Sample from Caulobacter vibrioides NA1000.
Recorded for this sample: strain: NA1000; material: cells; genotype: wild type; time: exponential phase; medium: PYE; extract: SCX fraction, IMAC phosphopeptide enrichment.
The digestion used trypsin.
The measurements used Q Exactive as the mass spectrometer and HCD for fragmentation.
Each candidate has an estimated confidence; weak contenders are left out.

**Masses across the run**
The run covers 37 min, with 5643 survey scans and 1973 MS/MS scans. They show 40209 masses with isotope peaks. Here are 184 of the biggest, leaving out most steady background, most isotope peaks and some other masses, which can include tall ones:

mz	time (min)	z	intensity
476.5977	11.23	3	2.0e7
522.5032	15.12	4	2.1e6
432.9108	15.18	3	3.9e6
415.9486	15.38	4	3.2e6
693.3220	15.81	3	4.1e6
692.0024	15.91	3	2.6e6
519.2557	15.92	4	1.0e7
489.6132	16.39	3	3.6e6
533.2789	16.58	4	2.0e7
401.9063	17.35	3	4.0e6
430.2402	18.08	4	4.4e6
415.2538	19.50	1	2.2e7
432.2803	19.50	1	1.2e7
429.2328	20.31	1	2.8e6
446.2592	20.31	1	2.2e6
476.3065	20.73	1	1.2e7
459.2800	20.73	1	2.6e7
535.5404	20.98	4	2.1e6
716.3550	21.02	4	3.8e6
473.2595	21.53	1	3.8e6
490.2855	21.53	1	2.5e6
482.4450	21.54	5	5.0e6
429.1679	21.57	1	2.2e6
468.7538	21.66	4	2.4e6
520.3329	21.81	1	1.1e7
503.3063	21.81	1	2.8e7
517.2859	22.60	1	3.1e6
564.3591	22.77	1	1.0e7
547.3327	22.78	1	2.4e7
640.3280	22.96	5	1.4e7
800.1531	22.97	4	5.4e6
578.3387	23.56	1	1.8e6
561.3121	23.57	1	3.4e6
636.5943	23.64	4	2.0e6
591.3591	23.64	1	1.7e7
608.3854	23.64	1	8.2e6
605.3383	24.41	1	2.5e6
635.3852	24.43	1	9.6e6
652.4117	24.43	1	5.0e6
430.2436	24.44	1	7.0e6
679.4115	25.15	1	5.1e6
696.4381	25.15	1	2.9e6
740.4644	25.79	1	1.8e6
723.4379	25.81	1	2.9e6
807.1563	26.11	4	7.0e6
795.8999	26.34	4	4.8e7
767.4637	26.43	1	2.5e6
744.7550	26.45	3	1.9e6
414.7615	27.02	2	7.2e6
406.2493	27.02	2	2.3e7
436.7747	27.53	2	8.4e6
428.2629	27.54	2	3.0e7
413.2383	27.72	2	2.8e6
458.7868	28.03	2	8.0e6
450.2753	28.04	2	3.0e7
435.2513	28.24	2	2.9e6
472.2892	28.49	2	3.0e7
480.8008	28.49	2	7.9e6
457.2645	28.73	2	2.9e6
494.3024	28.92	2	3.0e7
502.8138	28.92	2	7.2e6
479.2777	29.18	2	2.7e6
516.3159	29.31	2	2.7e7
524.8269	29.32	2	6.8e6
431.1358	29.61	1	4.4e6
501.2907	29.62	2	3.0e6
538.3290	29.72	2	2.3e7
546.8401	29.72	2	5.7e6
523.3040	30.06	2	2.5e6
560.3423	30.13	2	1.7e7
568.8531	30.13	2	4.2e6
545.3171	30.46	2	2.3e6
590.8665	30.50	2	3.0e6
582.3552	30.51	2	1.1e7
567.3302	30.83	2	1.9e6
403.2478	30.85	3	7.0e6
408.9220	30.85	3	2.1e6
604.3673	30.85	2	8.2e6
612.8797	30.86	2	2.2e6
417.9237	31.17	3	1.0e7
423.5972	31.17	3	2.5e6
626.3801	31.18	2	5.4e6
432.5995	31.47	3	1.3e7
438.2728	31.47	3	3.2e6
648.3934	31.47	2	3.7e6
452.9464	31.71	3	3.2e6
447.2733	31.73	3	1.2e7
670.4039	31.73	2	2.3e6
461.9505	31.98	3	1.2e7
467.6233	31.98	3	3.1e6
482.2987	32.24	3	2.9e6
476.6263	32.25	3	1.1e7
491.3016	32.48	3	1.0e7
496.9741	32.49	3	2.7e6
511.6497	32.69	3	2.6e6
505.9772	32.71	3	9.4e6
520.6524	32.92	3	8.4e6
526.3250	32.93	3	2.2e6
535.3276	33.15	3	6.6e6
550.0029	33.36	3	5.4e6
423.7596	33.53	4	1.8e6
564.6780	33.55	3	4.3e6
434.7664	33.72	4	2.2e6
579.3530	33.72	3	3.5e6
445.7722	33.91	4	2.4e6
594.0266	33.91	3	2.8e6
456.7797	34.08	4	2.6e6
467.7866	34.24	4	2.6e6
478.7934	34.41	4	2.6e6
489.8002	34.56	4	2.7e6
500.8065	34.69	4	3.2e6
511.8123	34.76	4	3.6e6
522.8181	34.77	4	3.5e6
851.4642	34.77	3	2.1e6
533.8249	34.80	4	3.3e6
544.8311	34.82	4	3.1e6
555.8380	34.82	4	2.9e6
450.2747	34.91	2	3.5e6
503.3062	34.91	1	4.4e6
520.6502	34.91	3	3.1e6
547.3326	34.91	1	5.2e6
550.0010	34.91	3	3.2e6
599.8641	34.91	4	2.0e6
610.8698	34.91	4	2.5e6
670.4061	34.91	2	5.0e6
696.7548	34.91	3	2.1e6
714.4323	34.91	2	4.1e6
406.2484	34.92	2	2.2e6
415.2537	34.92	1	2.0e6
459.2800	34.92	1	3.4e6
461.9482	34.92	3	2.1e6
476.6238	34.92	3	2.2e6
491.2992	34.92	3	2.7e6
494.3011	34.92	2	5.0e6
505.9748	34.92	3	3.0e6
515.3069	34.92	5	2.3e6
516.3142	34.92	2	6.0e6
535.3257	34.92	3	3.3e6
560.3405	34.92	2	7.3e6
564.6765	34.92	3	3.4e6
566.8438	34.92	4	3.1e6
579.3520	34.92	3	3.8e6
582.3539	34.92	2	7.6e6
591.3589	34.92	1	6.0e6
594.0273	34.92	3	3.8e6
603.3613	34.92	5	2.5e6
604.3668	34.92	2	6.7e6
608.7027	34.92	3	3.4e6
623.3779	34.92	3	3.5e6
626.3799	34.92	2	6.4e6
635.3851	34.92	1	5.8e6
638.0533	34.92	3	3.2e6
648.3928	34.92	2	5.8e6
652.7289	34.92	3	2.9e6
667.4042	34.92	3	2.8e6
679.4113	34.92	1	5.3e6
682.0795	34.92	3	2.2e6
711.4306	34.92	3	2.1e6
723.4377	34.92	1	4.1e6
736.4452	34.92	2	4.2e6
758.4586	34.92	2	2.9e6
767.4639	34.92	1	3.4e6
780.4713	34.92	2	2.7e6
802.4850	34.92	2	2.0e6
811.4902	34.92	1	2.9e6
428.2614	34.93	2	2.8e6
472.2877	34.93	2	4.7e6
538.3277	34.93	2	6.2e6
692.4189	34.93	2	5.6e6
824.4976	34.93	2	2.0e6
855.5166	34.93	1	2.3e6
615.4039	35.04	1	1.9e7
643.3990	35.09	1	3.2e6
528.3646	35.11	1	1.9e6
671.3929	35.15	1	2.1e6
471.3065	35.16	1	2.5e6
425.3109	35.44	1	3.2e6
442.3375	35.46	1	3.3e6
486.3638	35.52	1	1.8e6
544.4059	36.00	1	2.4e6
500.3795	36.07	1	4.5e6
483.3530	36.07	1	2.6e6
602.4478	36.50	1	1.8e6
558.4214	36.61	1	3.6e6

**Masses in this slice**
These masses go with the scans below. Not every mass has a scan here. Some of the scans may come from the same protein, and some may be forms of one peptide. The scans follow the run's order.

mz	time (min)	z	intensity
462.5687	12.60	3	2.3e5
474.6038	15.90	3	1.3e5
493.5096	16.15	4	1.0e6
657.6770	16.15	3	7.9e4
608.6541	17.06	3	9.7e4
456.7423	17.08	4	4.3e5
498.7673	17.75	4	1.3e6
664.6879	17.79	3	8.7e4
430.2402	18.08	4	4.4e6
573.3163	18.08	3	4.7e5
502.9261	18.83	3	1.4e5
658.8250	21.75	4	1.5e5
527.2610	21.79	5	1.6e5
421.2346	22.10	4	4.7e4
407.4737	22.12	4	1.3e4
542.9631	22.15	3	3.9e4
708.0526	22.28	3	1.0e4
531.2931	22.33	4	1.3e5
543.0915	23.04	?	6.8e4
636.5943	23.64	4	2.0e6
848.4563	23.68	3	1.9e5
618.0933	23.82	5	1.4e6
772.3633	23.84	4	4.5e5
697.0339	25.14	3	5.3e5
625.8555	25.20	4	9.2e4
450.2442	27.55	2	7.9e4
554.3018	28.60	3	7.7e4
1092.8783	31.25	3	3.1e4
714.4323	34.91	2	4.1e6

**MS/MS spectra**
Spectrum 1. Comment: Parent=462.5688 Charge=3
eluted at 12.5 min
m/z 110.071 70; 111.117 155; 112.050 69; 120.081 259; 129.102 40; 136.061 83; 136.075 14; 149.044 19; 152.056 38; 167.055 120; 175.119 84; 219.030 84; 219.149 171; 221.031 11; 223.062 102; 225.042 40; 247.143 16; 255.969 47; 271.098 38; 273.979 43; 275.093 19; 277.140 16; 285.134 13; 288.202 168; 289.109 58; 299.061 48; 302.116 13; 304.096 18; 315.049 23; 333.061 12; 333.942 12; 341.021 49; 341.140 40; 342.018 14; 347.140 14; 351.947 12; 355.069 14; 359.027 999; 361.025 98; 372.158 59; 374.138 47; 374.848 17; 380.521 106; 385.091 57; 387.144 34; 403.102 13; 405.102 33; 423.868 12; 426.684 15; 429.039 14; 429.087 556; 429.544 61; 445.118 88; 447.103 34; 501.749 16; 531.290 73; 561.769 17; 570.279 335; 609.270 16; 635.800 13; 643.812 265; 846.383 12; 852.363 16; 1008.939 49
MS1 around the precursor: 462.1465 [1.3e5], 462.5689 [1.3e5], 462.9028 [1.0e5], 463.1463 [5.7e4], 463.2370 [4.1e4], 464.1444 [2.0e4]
Best candidate: VFHREADNEIR
How sure: 99%
What each peak is: 110.071 is immonium H, 120.081 is immonium F, 175.119 is y1+, 219.149 is a2+, 247.143 is b2+, 288.202 is y2+, 380.521 is y9+++, 429.544 is y10+++, 501.749 is y8++, 531.290 is y4+, 561.769 is y9-NH3++, 570.279 is y9++, 643.812 is y10++, 846.383 is y7+

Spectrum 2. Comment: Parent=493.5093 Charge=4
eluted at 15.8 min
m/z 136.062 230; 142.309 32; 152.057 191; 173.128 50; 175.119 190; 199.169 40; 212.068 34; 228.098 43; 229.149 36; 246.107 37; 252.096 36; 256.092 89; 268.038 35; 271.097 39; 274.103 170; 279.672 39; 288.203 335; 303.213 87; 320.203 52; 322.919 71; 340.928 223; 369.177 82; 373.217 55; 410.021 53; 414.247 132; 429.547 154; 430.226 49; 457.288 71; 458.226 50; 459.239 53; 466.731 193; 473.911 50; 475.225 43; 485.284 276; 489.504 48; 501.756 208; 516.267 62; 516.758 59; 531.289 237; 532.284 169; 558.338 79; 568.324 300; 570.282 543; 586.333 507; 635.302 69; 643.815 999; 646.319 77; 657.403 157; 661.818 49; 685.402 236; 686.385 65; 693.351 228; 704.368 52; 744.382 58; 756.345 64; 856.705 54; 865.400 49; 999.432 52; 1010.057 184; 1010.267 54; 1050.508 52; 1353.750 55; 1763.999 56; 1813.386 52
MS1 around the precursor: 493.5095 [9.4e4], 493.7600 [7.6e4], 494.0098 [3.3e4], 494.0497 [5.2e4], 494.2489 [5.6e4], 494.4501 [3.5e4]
Compared with scan 1, the neutral mass is about 585.32 Da heavier. The peaks in common include that scan's y1+, y2+, y4+, y8++, y9++, y10++ and y10+++.
Best candidate: VRASATVFHREADNEIR
How sure: 98%
What each peak is: 175.119 is y1+, 288.203 is y2+, 414.247 is b4+, 429.547 is y10+++, 457.288 is a5+, 485.284 is b5+, 501.756 is y8++, 531.289 is y4+, 558.338 is a6+, 568.324 is b6-H2O+, 570.282 is y9++, 586.333 is b6+, 635.302 is y10-NH3++, 643.815 is y10++, 646.319 is y5+, 657.403 is a7+, 685.402 is b7+, 693.351 is y11++

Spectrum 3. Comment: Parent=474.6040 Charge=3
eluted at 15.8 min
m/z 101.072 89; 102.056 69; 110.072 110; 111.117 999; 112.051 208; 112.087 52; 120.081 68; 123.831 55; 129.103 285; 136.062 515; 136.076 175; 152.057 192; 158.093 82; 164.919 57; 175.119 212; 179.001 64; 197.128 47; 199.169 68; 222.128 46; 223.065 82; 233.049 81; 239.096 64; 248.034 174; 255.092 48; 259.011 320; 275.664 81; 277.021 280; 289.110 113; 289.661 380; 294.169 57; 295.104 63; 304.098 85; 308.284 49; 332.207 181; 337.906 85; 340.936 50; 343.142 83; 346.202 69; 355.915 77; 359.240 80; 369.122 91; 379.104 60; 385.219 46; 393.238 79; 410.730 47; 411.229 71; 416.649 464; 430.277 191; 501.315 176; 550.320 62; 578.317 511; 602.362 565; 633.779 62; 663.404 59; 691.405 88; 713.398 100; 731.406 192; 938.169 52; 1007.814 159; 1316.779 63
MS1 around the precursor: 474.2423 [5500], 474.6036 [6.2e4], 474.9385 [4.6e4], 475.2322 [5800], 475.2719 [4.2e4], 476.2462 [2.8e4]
Best candidate: RHVGQIETAAALR
How sure: 99%
What each peak is: 101.072 is immonium Q, 102.056 is immonium E, 110.072 is immonium H, 112.087 is immonium R-NH3, 158.093 is y1-NH3+, 175.119 is y1+, 289.661 is b5++, 294.169 is b2+, 346.202 is b6++, 359.240 is y3+, 393.238 is b3+, 410.730 is b7++, 430.277 is y4+, 501.315 is y5+, 550.320 is a5+, 578.317 is b5+, 602.362 is y6+, 663.404 is a6+, 691.405 is b6+, 713.398 is y7-H2O+, 731.406 is y7+

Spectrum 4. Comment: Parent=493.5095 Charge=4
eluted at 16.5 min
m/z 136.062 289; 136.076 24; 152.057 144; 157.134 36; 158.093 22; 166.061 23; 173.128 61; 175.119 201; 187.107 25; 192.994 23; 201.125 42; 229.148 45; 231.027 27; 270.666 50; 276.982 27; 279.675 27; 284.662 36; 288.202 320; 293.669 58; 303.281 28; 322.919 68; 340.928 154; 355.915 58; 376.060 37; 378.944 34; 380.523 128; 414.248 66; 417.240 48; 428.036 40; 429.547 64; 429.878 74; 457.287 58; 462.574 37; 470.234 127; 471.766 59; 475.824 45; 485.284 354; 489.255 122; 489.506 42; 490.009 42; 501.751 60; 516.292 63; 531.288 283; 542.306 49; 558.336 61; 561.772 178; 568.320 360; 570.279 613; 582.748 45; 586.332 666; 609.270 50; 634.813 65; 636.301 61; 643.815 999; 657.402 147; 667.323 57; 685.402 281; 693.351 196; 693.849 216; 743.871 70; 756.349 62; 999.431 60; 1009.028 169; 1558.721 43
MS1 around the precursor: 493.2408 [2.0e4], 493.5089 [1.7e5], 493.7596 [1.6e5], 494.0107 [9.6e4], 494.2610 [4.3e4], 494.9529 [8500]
Same precursor as scan 2. Shared peaks include that scan's y1+, y2+, y4+, y8++, y9++, y10++, y10+++ and y11++.
Best candidate: VRASATVFHREADNEIR
How sure: 98%
What each peak is: 158.093 is y1-NH3+, 173.128 is internal TV-CO, 175.119 is y1+, 201.125 is internal TV, 284.662 is b6-H2O++, 288.202 is y2+, 293.669 is b6++, 380.523 is y9+++, 414.248 is b4+, 417.240 is y3+, 429.547 is y10+++, 429.878 is y10+++ isotope, 457.287 is a5+, 462.574 is y11+++, 485.284 is b5+, 489.255 is prec-NH3++++, 489.506 is prec-NH3++++ isotope, 501.751 is y8++, 531.288 is y4+, 558.336 is a6+, 561.772 is y9-NH3++, 568.320 is b6-H2O+, 570.279 is y9++, 586.332 is b6+, 634.813 is y10-H2O++, 643.815 is y10++, 657.402 is a7+, 685.402 is b7+, 693.351 is y11++, 693.849 is y11++ isotope, 743.871 is y12++

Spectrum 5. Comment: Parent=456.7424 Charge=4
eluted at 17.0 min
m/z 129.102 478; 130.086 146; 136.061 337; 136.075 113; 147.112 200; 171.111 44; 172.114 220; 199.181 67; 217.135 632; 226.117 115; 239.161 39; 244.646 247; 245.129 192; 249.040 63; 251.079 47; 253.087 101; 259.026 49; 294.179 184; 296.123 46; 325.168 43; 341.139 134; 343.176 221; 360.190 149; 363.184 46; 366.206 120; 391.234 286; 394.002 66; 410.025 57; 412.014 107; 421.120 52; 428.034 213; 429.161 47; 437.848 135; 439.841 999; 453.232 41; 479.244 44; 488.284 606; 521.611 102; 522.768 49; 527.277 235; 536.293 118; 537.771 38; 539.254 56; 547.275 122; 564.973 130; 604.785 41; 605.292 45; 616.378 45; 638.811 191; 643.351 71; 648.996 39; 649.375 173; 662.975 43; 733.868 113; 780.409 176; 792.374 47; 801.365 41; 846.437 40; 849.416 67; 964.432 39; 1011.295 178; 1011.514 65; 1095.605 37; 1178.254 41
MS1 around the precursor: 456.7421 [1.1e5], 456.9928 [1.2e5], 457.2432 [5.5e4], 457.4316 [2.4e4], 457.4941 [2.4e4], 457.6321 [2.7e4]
Best candidate: MLIERHPTDDKPPFK
How sure: 99%
What each peak is: 129.102 is y1-H2O+, 130.086 is y1-NH3+, 147.112 is y1+, 217.135 is a2+, 244.646 is y4++, 245.129 is b2+, 294.179 is y2+, 366.206 is y6++, 391.234 is y3+, 429.161 is internal PTDD, 488.284 is y4+, 522.768 is y9++, 527.277 is y13+++, 536.293 is internal IERH, 547.275 is b9++, 564.973 is y14+++, 604.785 is b10++, 605.292 is b10++ isotope, 616.378 is y5+, 643.351 is b5+, 733.868 is y12++, 780.409 is b6+, 846.437 is y7+

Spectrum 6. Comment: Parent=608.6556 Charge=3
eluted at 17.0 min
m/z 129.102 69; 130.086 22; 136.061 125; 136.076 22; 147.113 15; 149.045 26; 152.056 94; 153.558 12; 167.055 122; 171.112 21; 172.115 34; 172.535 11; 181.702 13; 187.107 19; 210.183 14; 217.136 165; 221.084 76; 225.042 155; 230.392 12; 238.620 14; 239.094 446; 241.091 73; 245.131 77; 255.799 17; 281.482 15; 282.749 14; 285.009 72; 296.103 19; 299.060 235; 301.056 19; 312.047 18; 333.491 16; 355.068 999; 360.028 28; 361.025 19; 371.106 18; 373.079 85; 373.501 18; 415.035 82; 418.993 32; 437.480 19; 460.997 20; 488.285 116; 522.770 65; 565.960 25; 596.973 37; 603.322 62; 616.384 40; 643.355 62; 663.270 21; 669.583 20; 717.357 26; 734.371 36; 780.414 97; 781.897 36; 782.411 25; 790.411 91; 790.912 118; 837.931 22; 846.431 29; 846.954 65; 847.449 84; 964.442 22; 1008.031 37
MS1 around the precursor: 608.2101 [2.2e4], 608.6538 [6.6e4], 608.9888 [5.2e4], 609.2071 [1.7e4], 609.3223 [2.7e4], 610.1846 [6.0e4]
The same neutral mass as scan 5, in a different charge state and at about the same time. Recurring here: scan 5's b2+, b5+, b6+, y1+, y4+, y5+, y7+ and y9++.
Best candidate: MLIERHPTDDKPPFK
How sure: 99%
What each peak is: 129.102 is y1-H2O+, 130.086 is y1-NH3+, 147.113 is y1+, 217.136 is a2+, 245.131 is b2+, 488.285 is y4+, 522.770 is y9++, 616.384 is y5+, 643.355 is b5+, 717.357 is b12++, 780.414 is b6+, 781.897 is y13-NH3++, 790.411 is y13++, 790.912 is y13++ isotope, 846.431 is y7+, 846.954 is y14++, 847.449 is y14++ isotope

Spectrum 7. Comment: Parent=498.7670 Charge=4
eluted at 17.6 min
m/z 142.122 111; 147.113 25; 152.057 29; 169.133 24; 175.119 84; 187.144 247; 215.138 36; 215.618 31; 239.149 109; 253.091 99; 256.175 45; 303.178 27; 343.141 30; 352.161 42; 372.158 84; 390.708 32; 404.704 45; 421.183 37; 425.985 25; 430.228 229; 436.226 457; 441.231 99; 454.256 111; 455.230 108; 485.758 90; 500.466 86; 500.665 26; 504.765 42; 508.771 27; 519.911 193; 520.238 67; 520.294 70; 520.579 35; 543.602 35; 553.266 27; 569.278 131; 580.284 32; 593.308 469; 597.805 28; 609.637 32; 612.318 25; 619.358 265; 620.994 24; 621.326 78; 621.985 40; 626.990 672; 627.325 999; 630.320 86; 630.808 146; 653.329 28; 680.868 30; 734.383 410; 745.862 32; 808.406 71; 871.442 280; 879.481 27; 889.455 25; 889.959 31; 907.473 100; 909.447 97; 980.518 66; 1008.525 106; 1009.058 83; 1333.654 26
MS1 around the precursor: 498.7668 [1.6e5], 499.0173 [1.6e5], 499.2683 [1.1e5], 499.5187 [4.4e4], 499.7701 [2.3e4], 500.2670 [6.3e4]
Best candidate: ITGAGLRESHVHDVMITR
How sure: 98%
What each peak is: 175.119 is y1+, 187.144 is a2+, 215.138 is b2+, 253.091 is internal HD, 352.161 is internal VHD, 436.226 is y7++, 485.758 is y8++, 520.294 is y4+, 593.308 is y16+++, 597.805 is y10++, 619.358 is y5+, 621.326 is b12-NH3++, 626.990 is y17+++, 627.325 is y17+++ isotope, 734.383 is y6+, 871.442 is y7+, 889.455 is y16++, 889.959 is y16++ isotope

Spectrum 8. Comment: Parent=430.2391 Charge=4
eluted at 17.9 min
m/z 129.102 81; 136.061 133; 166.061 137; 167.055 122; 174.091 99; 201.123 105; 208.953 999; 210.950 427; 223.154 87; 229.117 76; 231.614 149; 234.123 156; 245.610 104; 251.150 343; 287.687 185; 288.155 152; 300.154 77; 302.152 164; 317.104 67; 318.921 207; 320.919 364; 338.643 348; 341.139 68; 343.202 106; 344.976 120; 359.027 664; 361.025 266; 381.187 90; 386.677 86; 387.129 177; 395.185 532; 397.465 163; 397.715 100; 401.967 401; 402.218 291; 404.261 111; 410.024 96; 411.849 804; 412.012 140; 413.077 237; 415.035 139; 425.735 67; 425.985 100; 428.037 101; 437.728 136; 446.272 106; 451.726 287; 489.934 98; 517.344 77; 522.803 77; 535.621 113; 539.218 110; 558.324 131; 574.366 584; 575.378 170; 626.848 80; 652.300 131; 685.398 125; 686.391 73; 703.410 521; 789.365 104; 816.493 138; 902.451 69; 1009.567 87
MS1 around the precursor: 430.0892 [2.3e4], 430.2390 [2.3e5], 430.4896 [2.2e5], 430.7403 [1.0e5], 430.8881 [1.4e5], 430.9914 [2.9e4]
Best candidate: LHSQHADLLEGIRTK
How sure: 99%
What each peak is: 129.102 is y1-H2O+, 223.154 is a2+, 251.150 is b2+, 287.687 is y5++, 300.154 is internal ADL, 302.152 is b5++, 343.202 is y6-H2O++, 395.185 is b7++, 401.967 is y14++++, 402.218 is y14++++ isotope, 404.261 is y3+, 425.735 is prec-H2O++++, 425.985 is prec-NH3++++, 451.726 is b8++, 489.934 is y13+++, 517.344 is y4+, 522.803 is y9++, 535.621 is y14+++, 558.324 is y10++, 574.366 is y5+, 626.848 is y11++, 685.398 is y6-H2O+, 703.410 is y6+, 789.365 is b7+, 816.493 is y7+, 902.451 is b8+

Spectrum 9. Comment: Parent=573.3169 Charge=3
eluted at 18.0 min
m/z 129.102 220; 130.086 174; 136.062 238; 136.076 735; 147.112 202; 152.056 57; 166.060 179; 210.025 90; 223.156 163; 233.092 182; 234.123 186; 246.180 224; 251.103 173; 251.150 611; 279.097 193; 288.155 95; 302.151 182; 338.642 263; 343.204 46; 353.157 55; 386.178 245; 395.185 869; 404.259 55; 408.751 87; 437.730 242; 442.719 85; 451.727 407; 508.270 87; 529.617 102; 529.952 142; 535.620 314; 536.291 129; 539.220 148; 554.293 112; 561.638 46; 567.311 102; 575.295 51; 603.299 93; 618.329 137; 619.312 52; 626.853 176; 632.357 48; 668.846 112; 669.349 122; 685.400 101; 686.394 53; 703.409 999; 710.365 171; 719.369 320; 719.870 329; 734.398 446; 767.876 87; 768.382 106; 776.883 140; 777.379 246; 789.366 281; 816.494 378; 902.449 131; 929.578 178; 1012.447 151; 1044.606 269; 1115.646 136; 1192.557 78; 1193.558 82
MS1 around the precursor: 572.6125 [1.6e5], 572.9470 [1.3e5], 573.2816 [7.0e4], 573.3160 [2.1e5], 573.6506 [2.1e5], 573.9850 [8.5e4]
Same neutral mass as scan 8, in a different charge state and at about the same time. Shared peaks include that scan's b7++, b8+, b8++, y3+, y6+, y7+, y11++ and y14+++.
Best candidate: LHSQHADLLEGIRTK
How sure: 99%
What each peak is: 129.102 is y1-H2O+, 130.086 is y1-NH3+, 147.112 is y1+, 223.156 is a2+, 251.150 is b2+, 302.151 is b5++, 343.204 is y6-H2O++, 353.157 is internal HSQ, 386.178 is b7-H2O++, 395.185 is b7++, 404.259 is y3+, 408.751 is y7++, 442.719 is b8-H2O++, 451.727 is b8++, 508.270 is b9++, 535.620 is y14+++, 567.311 is prec-H2O+++, 603.299 is b5+, 626.853 is y11++, 685.400 is y6-H2O+, 703.409 is y6+, 734.398 is y13++, 789.366 is b7+, 816.494 is y7+, 902.449 is b8+, 929.578 is y8+, 1044.606 is y9+, 1115.646 is y10+

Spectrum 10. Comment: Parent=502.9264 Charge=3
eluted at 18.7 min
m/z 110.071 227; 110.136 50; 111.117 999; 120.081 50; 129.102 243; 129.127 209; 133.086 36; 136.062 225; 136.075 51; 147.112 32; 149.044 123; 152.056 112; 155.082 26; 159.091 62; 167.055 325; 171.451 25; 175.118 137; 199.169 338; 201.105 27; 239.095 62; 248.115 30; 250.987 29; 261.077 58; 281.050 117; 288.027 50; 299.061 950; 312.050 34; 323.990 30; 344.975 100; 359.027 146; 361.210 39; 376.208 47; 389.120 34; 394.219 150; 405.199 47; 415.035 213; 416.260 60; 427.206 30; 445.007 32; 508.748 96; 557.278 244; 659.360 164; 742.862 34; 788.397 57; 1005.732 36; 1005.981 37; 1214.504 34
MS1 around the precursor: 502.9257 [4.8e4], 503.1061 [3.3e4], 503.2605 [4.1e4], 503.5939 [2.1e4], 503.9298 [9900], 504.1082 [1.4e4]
Best candidate: KQHPPMEGWIQR
How sure: 99%
What each peak is: 110.071 is immonium H, 120.081 is b2-H2O++, 159.091 is immonium W, 175.118 is y1+, 376.208 is b3-H2O+, 394.219 is b3+, 416.260 is y3+, 508.748 is y8++, 557.278 is y9++, 659.360 is y5+, 788.397 is y6+

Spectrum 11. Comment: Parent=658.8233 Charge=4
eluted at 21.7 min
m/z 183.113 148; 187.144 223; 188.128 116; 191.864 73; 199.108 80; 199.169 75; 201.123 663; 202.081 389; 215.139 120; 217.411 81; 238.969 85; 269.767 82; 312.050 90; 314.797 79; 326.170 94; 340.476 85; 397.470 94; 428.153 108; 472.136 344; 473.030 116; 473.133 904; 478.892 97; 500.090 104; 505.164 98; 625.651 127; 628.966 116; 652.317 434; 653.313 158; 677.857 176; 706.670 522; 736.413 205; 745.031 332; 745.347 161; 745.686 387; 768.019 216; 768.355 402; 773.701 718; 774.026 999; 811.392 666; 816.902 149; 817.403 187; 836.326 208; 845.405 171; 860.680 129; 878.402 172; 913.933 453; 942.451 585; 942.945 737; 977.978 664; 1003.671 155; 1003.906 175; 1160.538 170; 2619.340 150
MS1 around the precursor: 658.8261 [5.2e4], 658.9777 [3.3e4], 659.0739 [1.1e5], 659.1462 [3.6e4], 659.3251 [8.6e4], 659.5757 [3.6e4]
Best candidate: VTLSNYAGGHMFYSRPDSGAAFRK
How sure: 90%
What each peak is: 183.113 is b2-H2O+, 201.123 is b2+, 652.317 is y18+++, 677.857 is y12++, 706.670 is y19+++, 736.413 is y7+, 773.701 is y21+++, 811.392 is y22+++, 816.902 is y14++, 817.403 is y14++ isotope, 845.405 is b9-H2O+, 913.933 is y16++, 942.451 is y17++, 942.945 is y17++ isotope, 977.978 is y18++

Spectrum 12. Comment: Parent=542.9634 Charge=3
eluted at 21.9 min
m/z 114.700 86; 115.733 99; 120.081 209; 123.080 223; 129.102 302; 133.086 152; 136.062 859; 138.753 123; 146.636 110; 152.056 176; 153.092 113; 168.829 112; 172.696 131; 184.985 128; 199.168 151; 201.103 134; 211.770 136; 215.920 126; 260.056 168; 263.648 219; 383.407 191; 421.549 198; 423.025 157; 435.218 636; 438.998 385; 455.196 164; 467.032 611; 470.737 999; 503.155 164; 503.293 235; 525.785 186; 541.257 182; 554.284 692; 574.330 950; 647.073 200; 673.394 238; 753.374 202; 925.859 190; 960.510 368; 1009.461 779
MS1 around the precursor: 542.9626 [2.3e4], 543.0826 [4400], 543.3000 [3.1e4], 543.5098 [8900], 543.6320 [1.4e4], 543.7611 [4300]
Best candidate: RLM[+15.9949]HISDALATLNR
How sure: 90%
What each peak is: 435.218 is b7++, 470.737 is b8++, 503.293 is y4+, 554.284 is b4+, 574.330 is y5+, 960.510 is y9+

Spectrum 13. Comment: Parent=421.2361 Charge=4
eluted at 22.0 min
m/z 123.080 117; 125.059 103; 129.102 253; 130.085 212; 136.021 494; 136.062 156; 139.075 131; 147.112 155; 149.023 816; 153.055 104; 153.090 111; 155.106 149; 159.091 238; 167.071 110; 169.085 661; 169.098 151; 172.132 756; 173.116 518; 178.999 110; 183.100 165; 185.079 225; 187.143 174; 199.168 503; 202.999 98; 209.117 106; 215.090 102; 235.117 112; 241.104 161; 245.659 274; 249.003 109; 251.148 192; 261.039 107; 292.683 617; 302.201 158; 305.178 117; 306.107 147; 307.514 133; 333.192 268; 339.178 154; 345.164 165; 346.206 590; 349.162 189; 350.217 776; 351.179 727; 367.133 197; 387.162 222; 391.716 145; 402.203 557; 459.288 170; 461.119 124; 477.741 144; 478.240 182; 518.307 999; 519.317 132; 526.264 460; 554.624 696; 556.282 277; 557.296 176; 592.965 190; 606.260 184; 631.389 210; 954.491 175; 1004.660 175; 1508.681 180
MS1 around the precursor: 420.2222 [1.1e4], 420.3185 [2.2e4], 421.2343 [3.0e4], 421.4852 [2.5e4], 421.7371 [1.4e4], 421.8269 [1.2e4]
Best candidate: VLHPALPGDAGHAIWK
How sure: 90%
What each peak is: 129.102 is y1-H2O+, 130.085 is y1-NH3+, 147.112 is y1+, 159.091 is immonium W, 333.192 is y2+, 350.217 is b3+, 351.179 is y10+++, 391.716 is y7++, 477.741 is y9++, 518.307 is b5+, 526.264 is y10++, 631.389 is b6+

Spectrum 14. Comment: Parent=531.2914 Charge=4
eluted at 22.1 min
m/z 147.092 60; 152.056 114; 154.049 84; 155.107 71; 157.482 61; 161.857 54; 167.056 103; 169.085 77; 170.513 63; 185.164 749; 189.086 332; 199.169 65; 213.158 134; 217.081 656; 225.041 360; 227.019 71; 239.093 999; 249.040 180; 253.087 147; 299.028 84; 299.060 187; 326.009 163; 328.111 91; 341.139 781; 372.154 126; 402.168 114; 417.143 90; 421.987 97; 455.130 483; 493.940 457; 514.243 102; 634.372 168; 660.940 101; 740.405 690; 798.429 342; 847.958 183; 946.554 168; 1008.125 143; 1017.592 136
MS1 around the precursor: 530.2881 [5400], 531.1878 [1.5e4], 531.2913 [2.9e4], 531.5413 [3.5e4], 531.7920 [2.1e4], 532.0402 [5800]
Best candidate: IVSEVDPDLHAHLHGLITR
How sure: 90%
What each peak is: 185.164 is a2+, 213.158 is b2+, 328.111 is internal DPD, 493.940 is y13+++, 634.372 is y11++, 740.405 is y13++, 946.554 is y8+, 1017.592 is y9+

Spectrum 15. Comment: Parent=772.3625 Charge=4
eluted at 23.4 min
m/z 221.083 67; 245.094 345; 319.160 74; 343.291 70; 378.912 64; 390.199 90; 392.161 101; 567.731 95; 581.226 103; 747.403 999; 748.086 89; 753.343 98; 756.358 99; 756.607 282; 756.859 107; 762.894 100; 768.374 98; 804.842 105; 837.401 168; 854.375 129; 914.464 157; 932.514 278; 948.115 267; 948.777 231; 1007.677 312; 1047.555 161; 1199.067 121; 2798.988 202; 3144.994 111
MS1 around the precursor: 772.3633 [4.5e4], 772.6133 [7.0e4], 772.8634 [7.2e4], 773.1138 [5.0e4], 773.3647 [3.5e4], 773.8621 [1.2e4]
Best candidate: PM[+15.9949]FADNGSGMHVHQSIWQDGKPLFAGDK
How sure: 90%
What each peak is: 245.094 is b2+, 319.160 is y3+, 390.199 is y4+, 392.161 is b3+, 581.226 is b11++, 747.403 is y7+, 756.358 is prec-CH4SO++++, 756.607 is prec-CH4SO++++ isotope, 756.859 is prec-CH4SO++++ 2nd isotope, 854.375 is b16-H2O++, 932.514 is y9+, 948.115 is y26+++, 1047.555 is y10+

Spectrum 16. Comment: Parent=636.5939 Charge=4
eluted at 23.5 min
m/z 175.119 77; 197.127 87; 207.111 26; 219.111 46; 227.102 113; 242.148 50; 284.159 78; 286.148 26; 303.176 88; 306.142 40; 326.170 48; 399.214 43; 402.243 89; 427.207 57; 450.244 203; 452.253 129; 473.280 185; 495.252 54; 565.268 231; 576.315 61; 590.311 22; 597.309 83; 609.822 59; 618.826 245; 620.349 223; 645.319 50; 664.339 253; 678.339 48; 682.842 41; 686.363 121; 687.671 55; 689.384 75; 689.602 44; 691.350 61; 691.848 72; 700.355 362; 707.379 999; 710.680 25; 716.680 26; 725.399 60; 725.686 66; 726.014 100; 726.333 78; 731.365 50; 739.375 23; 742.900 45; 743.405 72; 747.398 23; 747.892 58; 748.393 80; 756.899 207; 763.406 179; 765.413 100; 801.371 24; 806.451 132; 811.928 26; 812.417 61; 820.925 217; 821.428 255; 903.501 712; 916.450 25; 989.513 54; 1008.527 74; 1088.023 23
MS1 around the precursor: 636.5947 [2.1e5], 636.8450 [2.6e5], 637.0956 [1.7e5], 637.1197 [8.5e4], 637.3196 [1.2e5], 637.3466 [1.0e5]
Best candidate: FAAHGLKPAGTQGYLQPVSFAVQR
How sure: 99%
What each peak is: 175.119 is y1+, 197.127 is internal PV, 219.111 is b2+, 242.148 is internal LQ, 284.159 is internal PVS, 286.148 is y2-NH3+, 303.176 is y2+, 306.142 is internal SFA, 399.214 is a4+, 402.243 is y3+, 427.207 is b4+, 452.253 is y8++, 473.280 is y4+, 590.311 is b12++, 597.309 is b6+, 609.822 is b13-H2O++, 618.826 is b13++, 620.349 is y5+, 691.350 is b14-H2O++, 691.848 is b14-NH3++, 700.355 is b14++, 707.379 is y6+, 725.399 is b7+, 747.892 is b15-H2O++, 748.393 is b15-H2O++ isotope, 756.899 is b15++, 806.451 is y7+, 811.928 is b16-H2O++, 812.417 is b16-NH3++, 820.925 is b16++, 821.428 is b16++ isotope, 903.501 is y8+

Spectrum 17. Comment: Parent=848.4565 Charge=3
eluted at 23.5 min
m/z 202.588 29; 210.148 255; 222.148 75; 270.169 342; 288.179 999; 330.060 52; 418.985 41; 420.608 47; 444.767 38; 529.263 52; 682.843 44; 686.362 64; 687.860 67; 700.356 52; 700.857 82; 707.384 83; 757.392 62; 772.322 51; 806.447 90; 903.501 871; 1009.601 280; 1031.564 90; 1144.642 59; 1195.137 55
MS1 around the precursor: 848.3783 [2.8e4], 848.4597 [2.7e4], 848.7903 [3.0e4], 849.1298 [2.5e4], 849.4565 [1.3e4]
The same neutral mass as scan 16, in a different charge state and at about the same time. Recurring here: scan 16's b14++, y6+, y7+ and y8+.
Best candidate: FAAHGLKPAGTQGYLQPVSFAVQR
How sure: 60%
What each peak is: 700.356 is b14++, 700.857 is b14++ isotope, 707.384 is y6+, 806.447 is y7+, 903.501 is y8+, 1031.564 is y9+, 1144.642 is y10+

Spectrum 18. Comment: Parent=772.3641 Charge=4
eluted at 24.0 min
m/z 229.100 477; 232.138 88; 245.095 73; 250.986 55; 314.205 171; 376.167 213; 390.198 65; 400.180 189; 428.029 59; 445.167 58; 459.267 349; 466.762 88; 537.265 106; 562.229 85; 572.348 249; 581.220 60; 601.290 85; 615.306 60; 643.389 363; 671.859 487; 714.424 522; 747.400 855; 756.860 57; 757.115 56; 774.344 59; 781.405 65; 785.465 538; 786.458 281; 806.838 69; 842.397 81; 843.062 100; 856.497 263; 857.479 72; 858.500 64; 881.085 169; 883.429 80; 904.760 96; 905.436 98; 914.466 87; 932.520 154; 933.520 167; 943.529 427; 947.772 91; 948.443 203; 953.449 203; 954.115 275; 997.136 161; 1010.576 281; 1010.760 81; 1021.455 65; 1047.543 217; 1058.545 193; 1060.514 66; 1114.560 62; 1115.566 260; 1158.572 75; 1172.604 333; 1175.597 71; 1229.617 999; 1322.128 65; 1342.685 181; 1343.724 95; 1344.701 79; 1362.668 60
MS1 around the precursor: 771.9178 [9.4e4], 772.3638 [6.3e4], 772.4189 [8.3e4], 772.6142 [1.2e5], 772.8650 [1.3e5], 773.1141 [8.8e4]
The same precursor as scan 15. A modification may sit on another residue here, which would move the fragments between the two sites. Recurring here: scan 15's b11++, y4+, y7+, y9+ and y10+.
Best candidate: PMFADNGSGM[+15.9949]HVHQSIWQDGKPLFAGDK
How sure: 90%
What each peak is: 229.100 is b2+, 376.167 is b3+, 390.198 is y4+, 466.762 is y9++, 537.265 is y5+, 562.229 is b5+, 581.220 is b11++, 747.400 is y7+, 781.405 is y14++, 806.838 is b15++, 842.397 is y23+++, 857.479 is y8-H2O+, 905.436 is y16-NH3++, 932.520 is y9+, 933.520 is y9+ isotope, 953.449 is y26+++, 997.136 is y27+++, 1047.543 is y10+, 1158.572 is y11-NH3+, 1175.597 is y11+

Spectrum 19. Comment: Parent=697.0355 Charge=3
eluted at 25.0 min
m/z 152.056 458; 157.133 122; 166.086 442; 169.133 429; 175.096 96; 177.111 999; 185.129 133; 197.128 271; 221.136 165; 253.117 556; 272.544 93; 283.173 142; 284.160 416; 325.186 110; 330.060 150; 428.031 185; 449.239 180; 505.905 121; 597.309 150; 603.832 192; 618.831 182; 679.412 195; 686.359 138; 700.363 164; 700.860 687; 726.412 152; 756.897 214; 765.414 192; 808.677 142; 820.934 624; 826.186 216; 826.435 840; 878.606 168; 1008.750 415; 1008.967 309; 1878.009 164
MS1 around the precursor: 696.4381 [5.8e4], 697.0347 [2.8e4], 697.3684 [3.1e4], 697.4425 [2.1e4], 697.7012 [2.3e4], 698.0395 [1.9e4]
Compared with scan 16, this peptide measures about 454.26 Da lighter. The peaks in common include that scan's b6+, b13++, b14++, b15++ and b16++. Shifted by that mass: that scan's y5+ to 166.086 (y1+ here), y6+ to 253.117 (y2+ here), y8+ to 449.239 (y4+ here).
Best candidate: FAAHGLKPAGTQGYLQPVSF
How sure: 90%
What each peak is: 166.086 is y1+, 253.117 is y2+, 284.160 is internal PVS, 325.186 is internal QPV, 449.239 is y4+, 597.309 is b6+, 618.831 is b13++, 700.363 is b14++, 756.897 is b15++, 820.934 is b16++

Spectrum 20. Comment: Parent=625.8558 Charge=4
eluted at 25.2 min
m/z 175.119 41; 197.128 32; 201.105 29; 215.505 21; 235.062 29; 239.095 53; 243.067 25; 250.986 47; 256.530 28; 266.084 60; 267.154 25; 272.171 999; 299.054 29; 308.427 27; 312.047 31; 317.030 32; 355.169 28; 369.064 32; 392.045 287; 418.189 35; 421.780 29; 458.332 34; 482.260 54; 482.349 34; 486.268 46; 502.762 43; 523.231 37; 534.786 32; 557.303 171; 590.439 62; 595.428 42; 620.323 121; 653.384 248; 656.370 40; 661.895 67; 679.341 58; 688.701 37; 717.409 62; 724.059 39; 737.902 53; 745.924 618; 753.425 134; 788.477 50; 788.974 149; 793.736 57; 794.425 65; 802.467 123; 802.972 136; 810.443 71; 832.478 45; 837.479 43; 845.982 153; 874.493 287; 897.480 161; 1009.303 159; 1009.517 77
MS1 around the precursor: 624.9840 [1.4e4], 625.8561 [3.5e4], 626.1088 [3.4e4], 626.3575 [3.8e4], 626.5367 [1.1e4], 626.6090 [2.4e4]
Best candidate: RVLLLPLRDGGDQGLSGPVAVDPR
How sure: 99%
What each peak is: 175.119 is y1+, 197.128 is internal PV, 272.171 is y2+, 482.260 is internal PVAVD, 482.349 is b4+, 486.268 is y4+, 557.303 is y5+, 595.428 is b5+, 653.384 is b12++, 656.370 is y6+, 717.409 is b13++, 745.924 is b14++, 753.425 is y7+, 802.467 is b15++, 802.972 is b15++ isotope, 810.443 is y8+, 845.982 is b16++, 874.493 is b17++, 897.480 is y9+

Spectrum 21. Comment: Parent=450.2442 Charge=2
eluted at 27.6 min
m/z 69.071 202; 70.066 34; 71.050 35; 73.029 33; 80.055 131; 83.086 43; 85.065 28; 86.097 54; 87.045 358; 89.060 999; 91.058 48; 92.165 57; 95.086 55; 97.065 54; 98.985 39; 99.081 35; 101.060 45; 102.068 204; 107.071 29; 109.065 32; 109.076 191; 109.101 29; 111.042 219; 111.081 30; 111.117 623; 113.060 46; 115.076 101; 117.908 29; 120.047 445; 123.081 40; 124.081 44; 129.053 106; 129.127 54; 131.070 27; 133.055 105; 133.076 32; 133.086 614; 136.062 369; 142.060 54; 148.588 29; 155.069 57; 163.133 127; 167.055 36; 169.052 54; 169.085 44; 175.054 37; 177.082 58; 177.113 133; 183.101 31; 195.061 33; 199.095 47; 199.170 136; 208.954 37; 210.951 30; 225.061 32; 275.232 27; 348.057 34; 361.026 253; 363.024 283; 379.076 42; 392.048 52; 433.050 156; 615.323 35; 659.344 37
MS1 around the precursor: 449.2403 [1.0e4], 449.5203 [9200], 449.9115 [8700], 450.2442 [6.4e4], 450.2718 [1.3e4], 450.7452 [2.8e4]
Best candidate: unknown

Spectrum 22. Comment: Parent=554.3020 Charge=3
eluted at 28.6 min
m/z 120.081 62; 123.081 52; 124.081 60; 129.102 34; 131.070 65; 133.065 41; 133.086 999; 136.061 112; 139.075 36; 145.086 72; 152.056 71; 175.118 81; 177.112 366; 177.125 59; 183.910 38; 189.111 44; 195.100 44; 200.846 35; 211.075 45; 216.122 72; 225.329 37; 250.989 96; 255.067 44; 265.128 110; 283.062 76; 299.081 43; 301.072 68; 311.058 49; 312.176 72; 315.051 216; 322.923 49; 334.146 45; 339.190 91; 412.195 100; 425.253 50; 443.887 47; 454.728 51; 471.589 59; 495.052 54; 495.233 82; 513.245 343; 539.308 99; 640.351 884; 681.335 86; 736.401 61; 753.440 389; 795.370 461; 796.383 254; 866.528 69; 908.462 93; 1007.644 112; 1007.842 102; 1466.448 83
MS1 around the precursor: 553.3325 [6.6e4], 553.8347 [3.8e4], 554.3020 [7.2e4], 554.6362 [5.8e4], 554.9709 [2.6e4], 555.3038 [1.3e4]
Best candidate: no peptide assigned

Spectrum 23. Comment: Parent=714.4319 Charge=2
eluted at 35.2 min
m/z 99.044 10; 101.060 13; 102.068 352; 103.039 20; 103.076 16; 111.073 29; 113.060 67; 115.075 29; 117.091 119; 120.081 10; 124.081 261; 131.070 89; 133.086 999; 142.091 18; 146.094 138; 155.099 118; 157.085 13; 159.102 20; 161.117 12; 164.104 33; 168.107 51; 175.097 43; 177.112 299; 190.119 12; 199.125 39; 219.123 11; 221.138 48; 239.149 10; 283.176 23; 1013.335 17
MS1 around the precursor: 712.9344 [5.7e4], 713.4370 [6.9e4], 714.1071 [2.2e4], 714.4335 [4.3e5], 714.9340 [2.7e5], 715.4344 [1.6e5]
Best candidate: unidentified

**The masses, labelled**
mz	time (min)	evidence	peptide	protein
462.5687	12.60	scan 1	VFHREADNEIR	Vitamin B12 receptor (A0A0H3C7I0)
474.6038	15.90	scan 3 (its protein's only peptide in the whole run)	RHVGQIETAAALR	hutH (rests on one peptide)
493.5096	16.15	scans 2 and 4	VRASATVFHREADNEIR	Vitamin B12 receptor (A0A0H3C7I0)
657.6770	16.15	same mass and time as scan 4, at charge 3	VRASATVFHREADNEIR	Vitamin B12 receptor (A0A0H3C7I0)
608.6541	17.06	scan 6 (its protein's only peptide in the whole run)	MLIERHPTDDKPPFK	Uncharacterized protein (A0A0H3CG11) (rests on one peptide)
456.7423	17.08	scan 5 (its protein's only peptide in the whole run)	MLIERHPTDDKPPFK	Uncharacterized protein (A0A0H3CG11) (rests on one peptide)
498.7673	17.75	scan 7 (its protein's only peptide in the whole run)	ITGAGLRESHVHDVMITR	guaB (rests on one peptide)
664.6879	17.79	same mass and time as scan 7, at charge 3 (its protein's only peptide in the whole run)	ITGAGLRESHVHDVMITR	guaB (rests on one peptide)
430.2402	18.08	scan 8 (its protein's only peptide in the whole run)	LHSQHADLLEGIRTK	atpA (rests on one peptide)
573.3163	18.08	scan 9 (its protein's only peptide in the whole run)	LHSQHADLLEGIRTK	atpA (rests on one peptide)
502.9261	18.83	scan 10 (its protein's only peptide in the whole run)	KQHPPMEGWIQR	M28-family zinc peptidase (A0A0H3CE84) (rests on one peptide)
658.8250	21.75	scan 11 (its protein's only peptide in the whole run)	VTLSNYAGGHMFYSRPDSGAAFRK	Carboxypeptidase S1 (A0A0H3CDB9) (rests on one peptide)
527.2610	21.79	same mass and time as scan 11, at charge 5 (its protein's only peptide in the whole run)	VTLSNYAGGHMFYSRPDSGAAFRK	Carboxypeptidase S1 (A0A0H3CDB9) (rests on one peptide)
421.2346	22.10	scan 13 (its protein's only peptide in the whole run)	VLHPALPGDAGHAIWK	Cystathionine beta-lyase (A0A0H3C825) (rests on one peptide)
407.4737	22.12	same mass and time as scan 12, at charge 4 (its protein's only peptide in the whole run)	RLM[+15.9949]HISDALATLNR	CCNA_03496 (rests on one peptide)
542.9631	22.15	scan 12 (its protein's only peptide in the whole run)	RLM[+15.9949]HISDALATLNR	CCNA_03496 (rests on one peptide)
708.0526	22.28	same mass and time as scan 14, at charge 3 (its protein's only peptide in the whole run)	IVSEVDPDLHAHLHGLITR	Carboxypeptidase G2 (A0A0H3C8N3) (rests on one peptide)
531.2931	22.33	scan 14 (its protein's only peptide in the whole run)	IVSEVDPDLHAHLHGLITR	Carboxypeptidase G2 (A0A0H3C8N3) (rests on one peptide)
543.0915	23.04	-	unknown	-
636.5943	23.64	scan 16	FAAHGLKPAGTQGYLQPVSFAVQR	M28-family zinc peptidase (A0A0H3CB63)
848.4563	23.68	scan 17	FAAHGLKPAGTQGYLQPVSFAVQR (uncertain)	M28-family zinc peptidase (A0A0H3CB63), if the peptide is right
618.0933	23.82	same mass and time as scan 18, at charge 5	PMFADNGSGM[+15.9949]HVHQSIWQDGKPLFAGDK	glnA
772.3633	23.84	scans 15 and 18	PMFADNGSGM[+15.9949]HVHQSIWQDGKPLFAGDK	glnA
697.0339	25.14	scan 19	FAAHGLKPAGTQGYLQPVSF	M28-family zinc peptidase (A0A0H3CB63)
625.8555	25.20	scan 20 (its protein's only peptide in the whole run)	RVLLLPLRDGGDQGLSGPVAVDPR	Acetyltransferase (A0A0H3C4I8) (rests on one peptide)
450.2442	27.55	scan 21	unknown	-
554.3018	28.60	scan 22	unknown	-
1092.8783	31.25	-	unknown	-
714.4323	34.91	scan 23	probably a PEG-type polymer or detergent, one of a series 44.026 Da apart in neutral mass	-

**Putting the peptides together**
- Scans 1, 2 and 4: 2 peptides of Vitamin B12 receptor (CCNA_01826, A0A0H3C7I0). These scans cover residues 469-485 of its 650 residues.
- Scans 16 and 19: 2 peptides of M28-family zinc peptidase (CCNA_02662, A0A0H3CB63). These scans cover residues 68-91 of its 534 residues. Scan 17 may belong here too.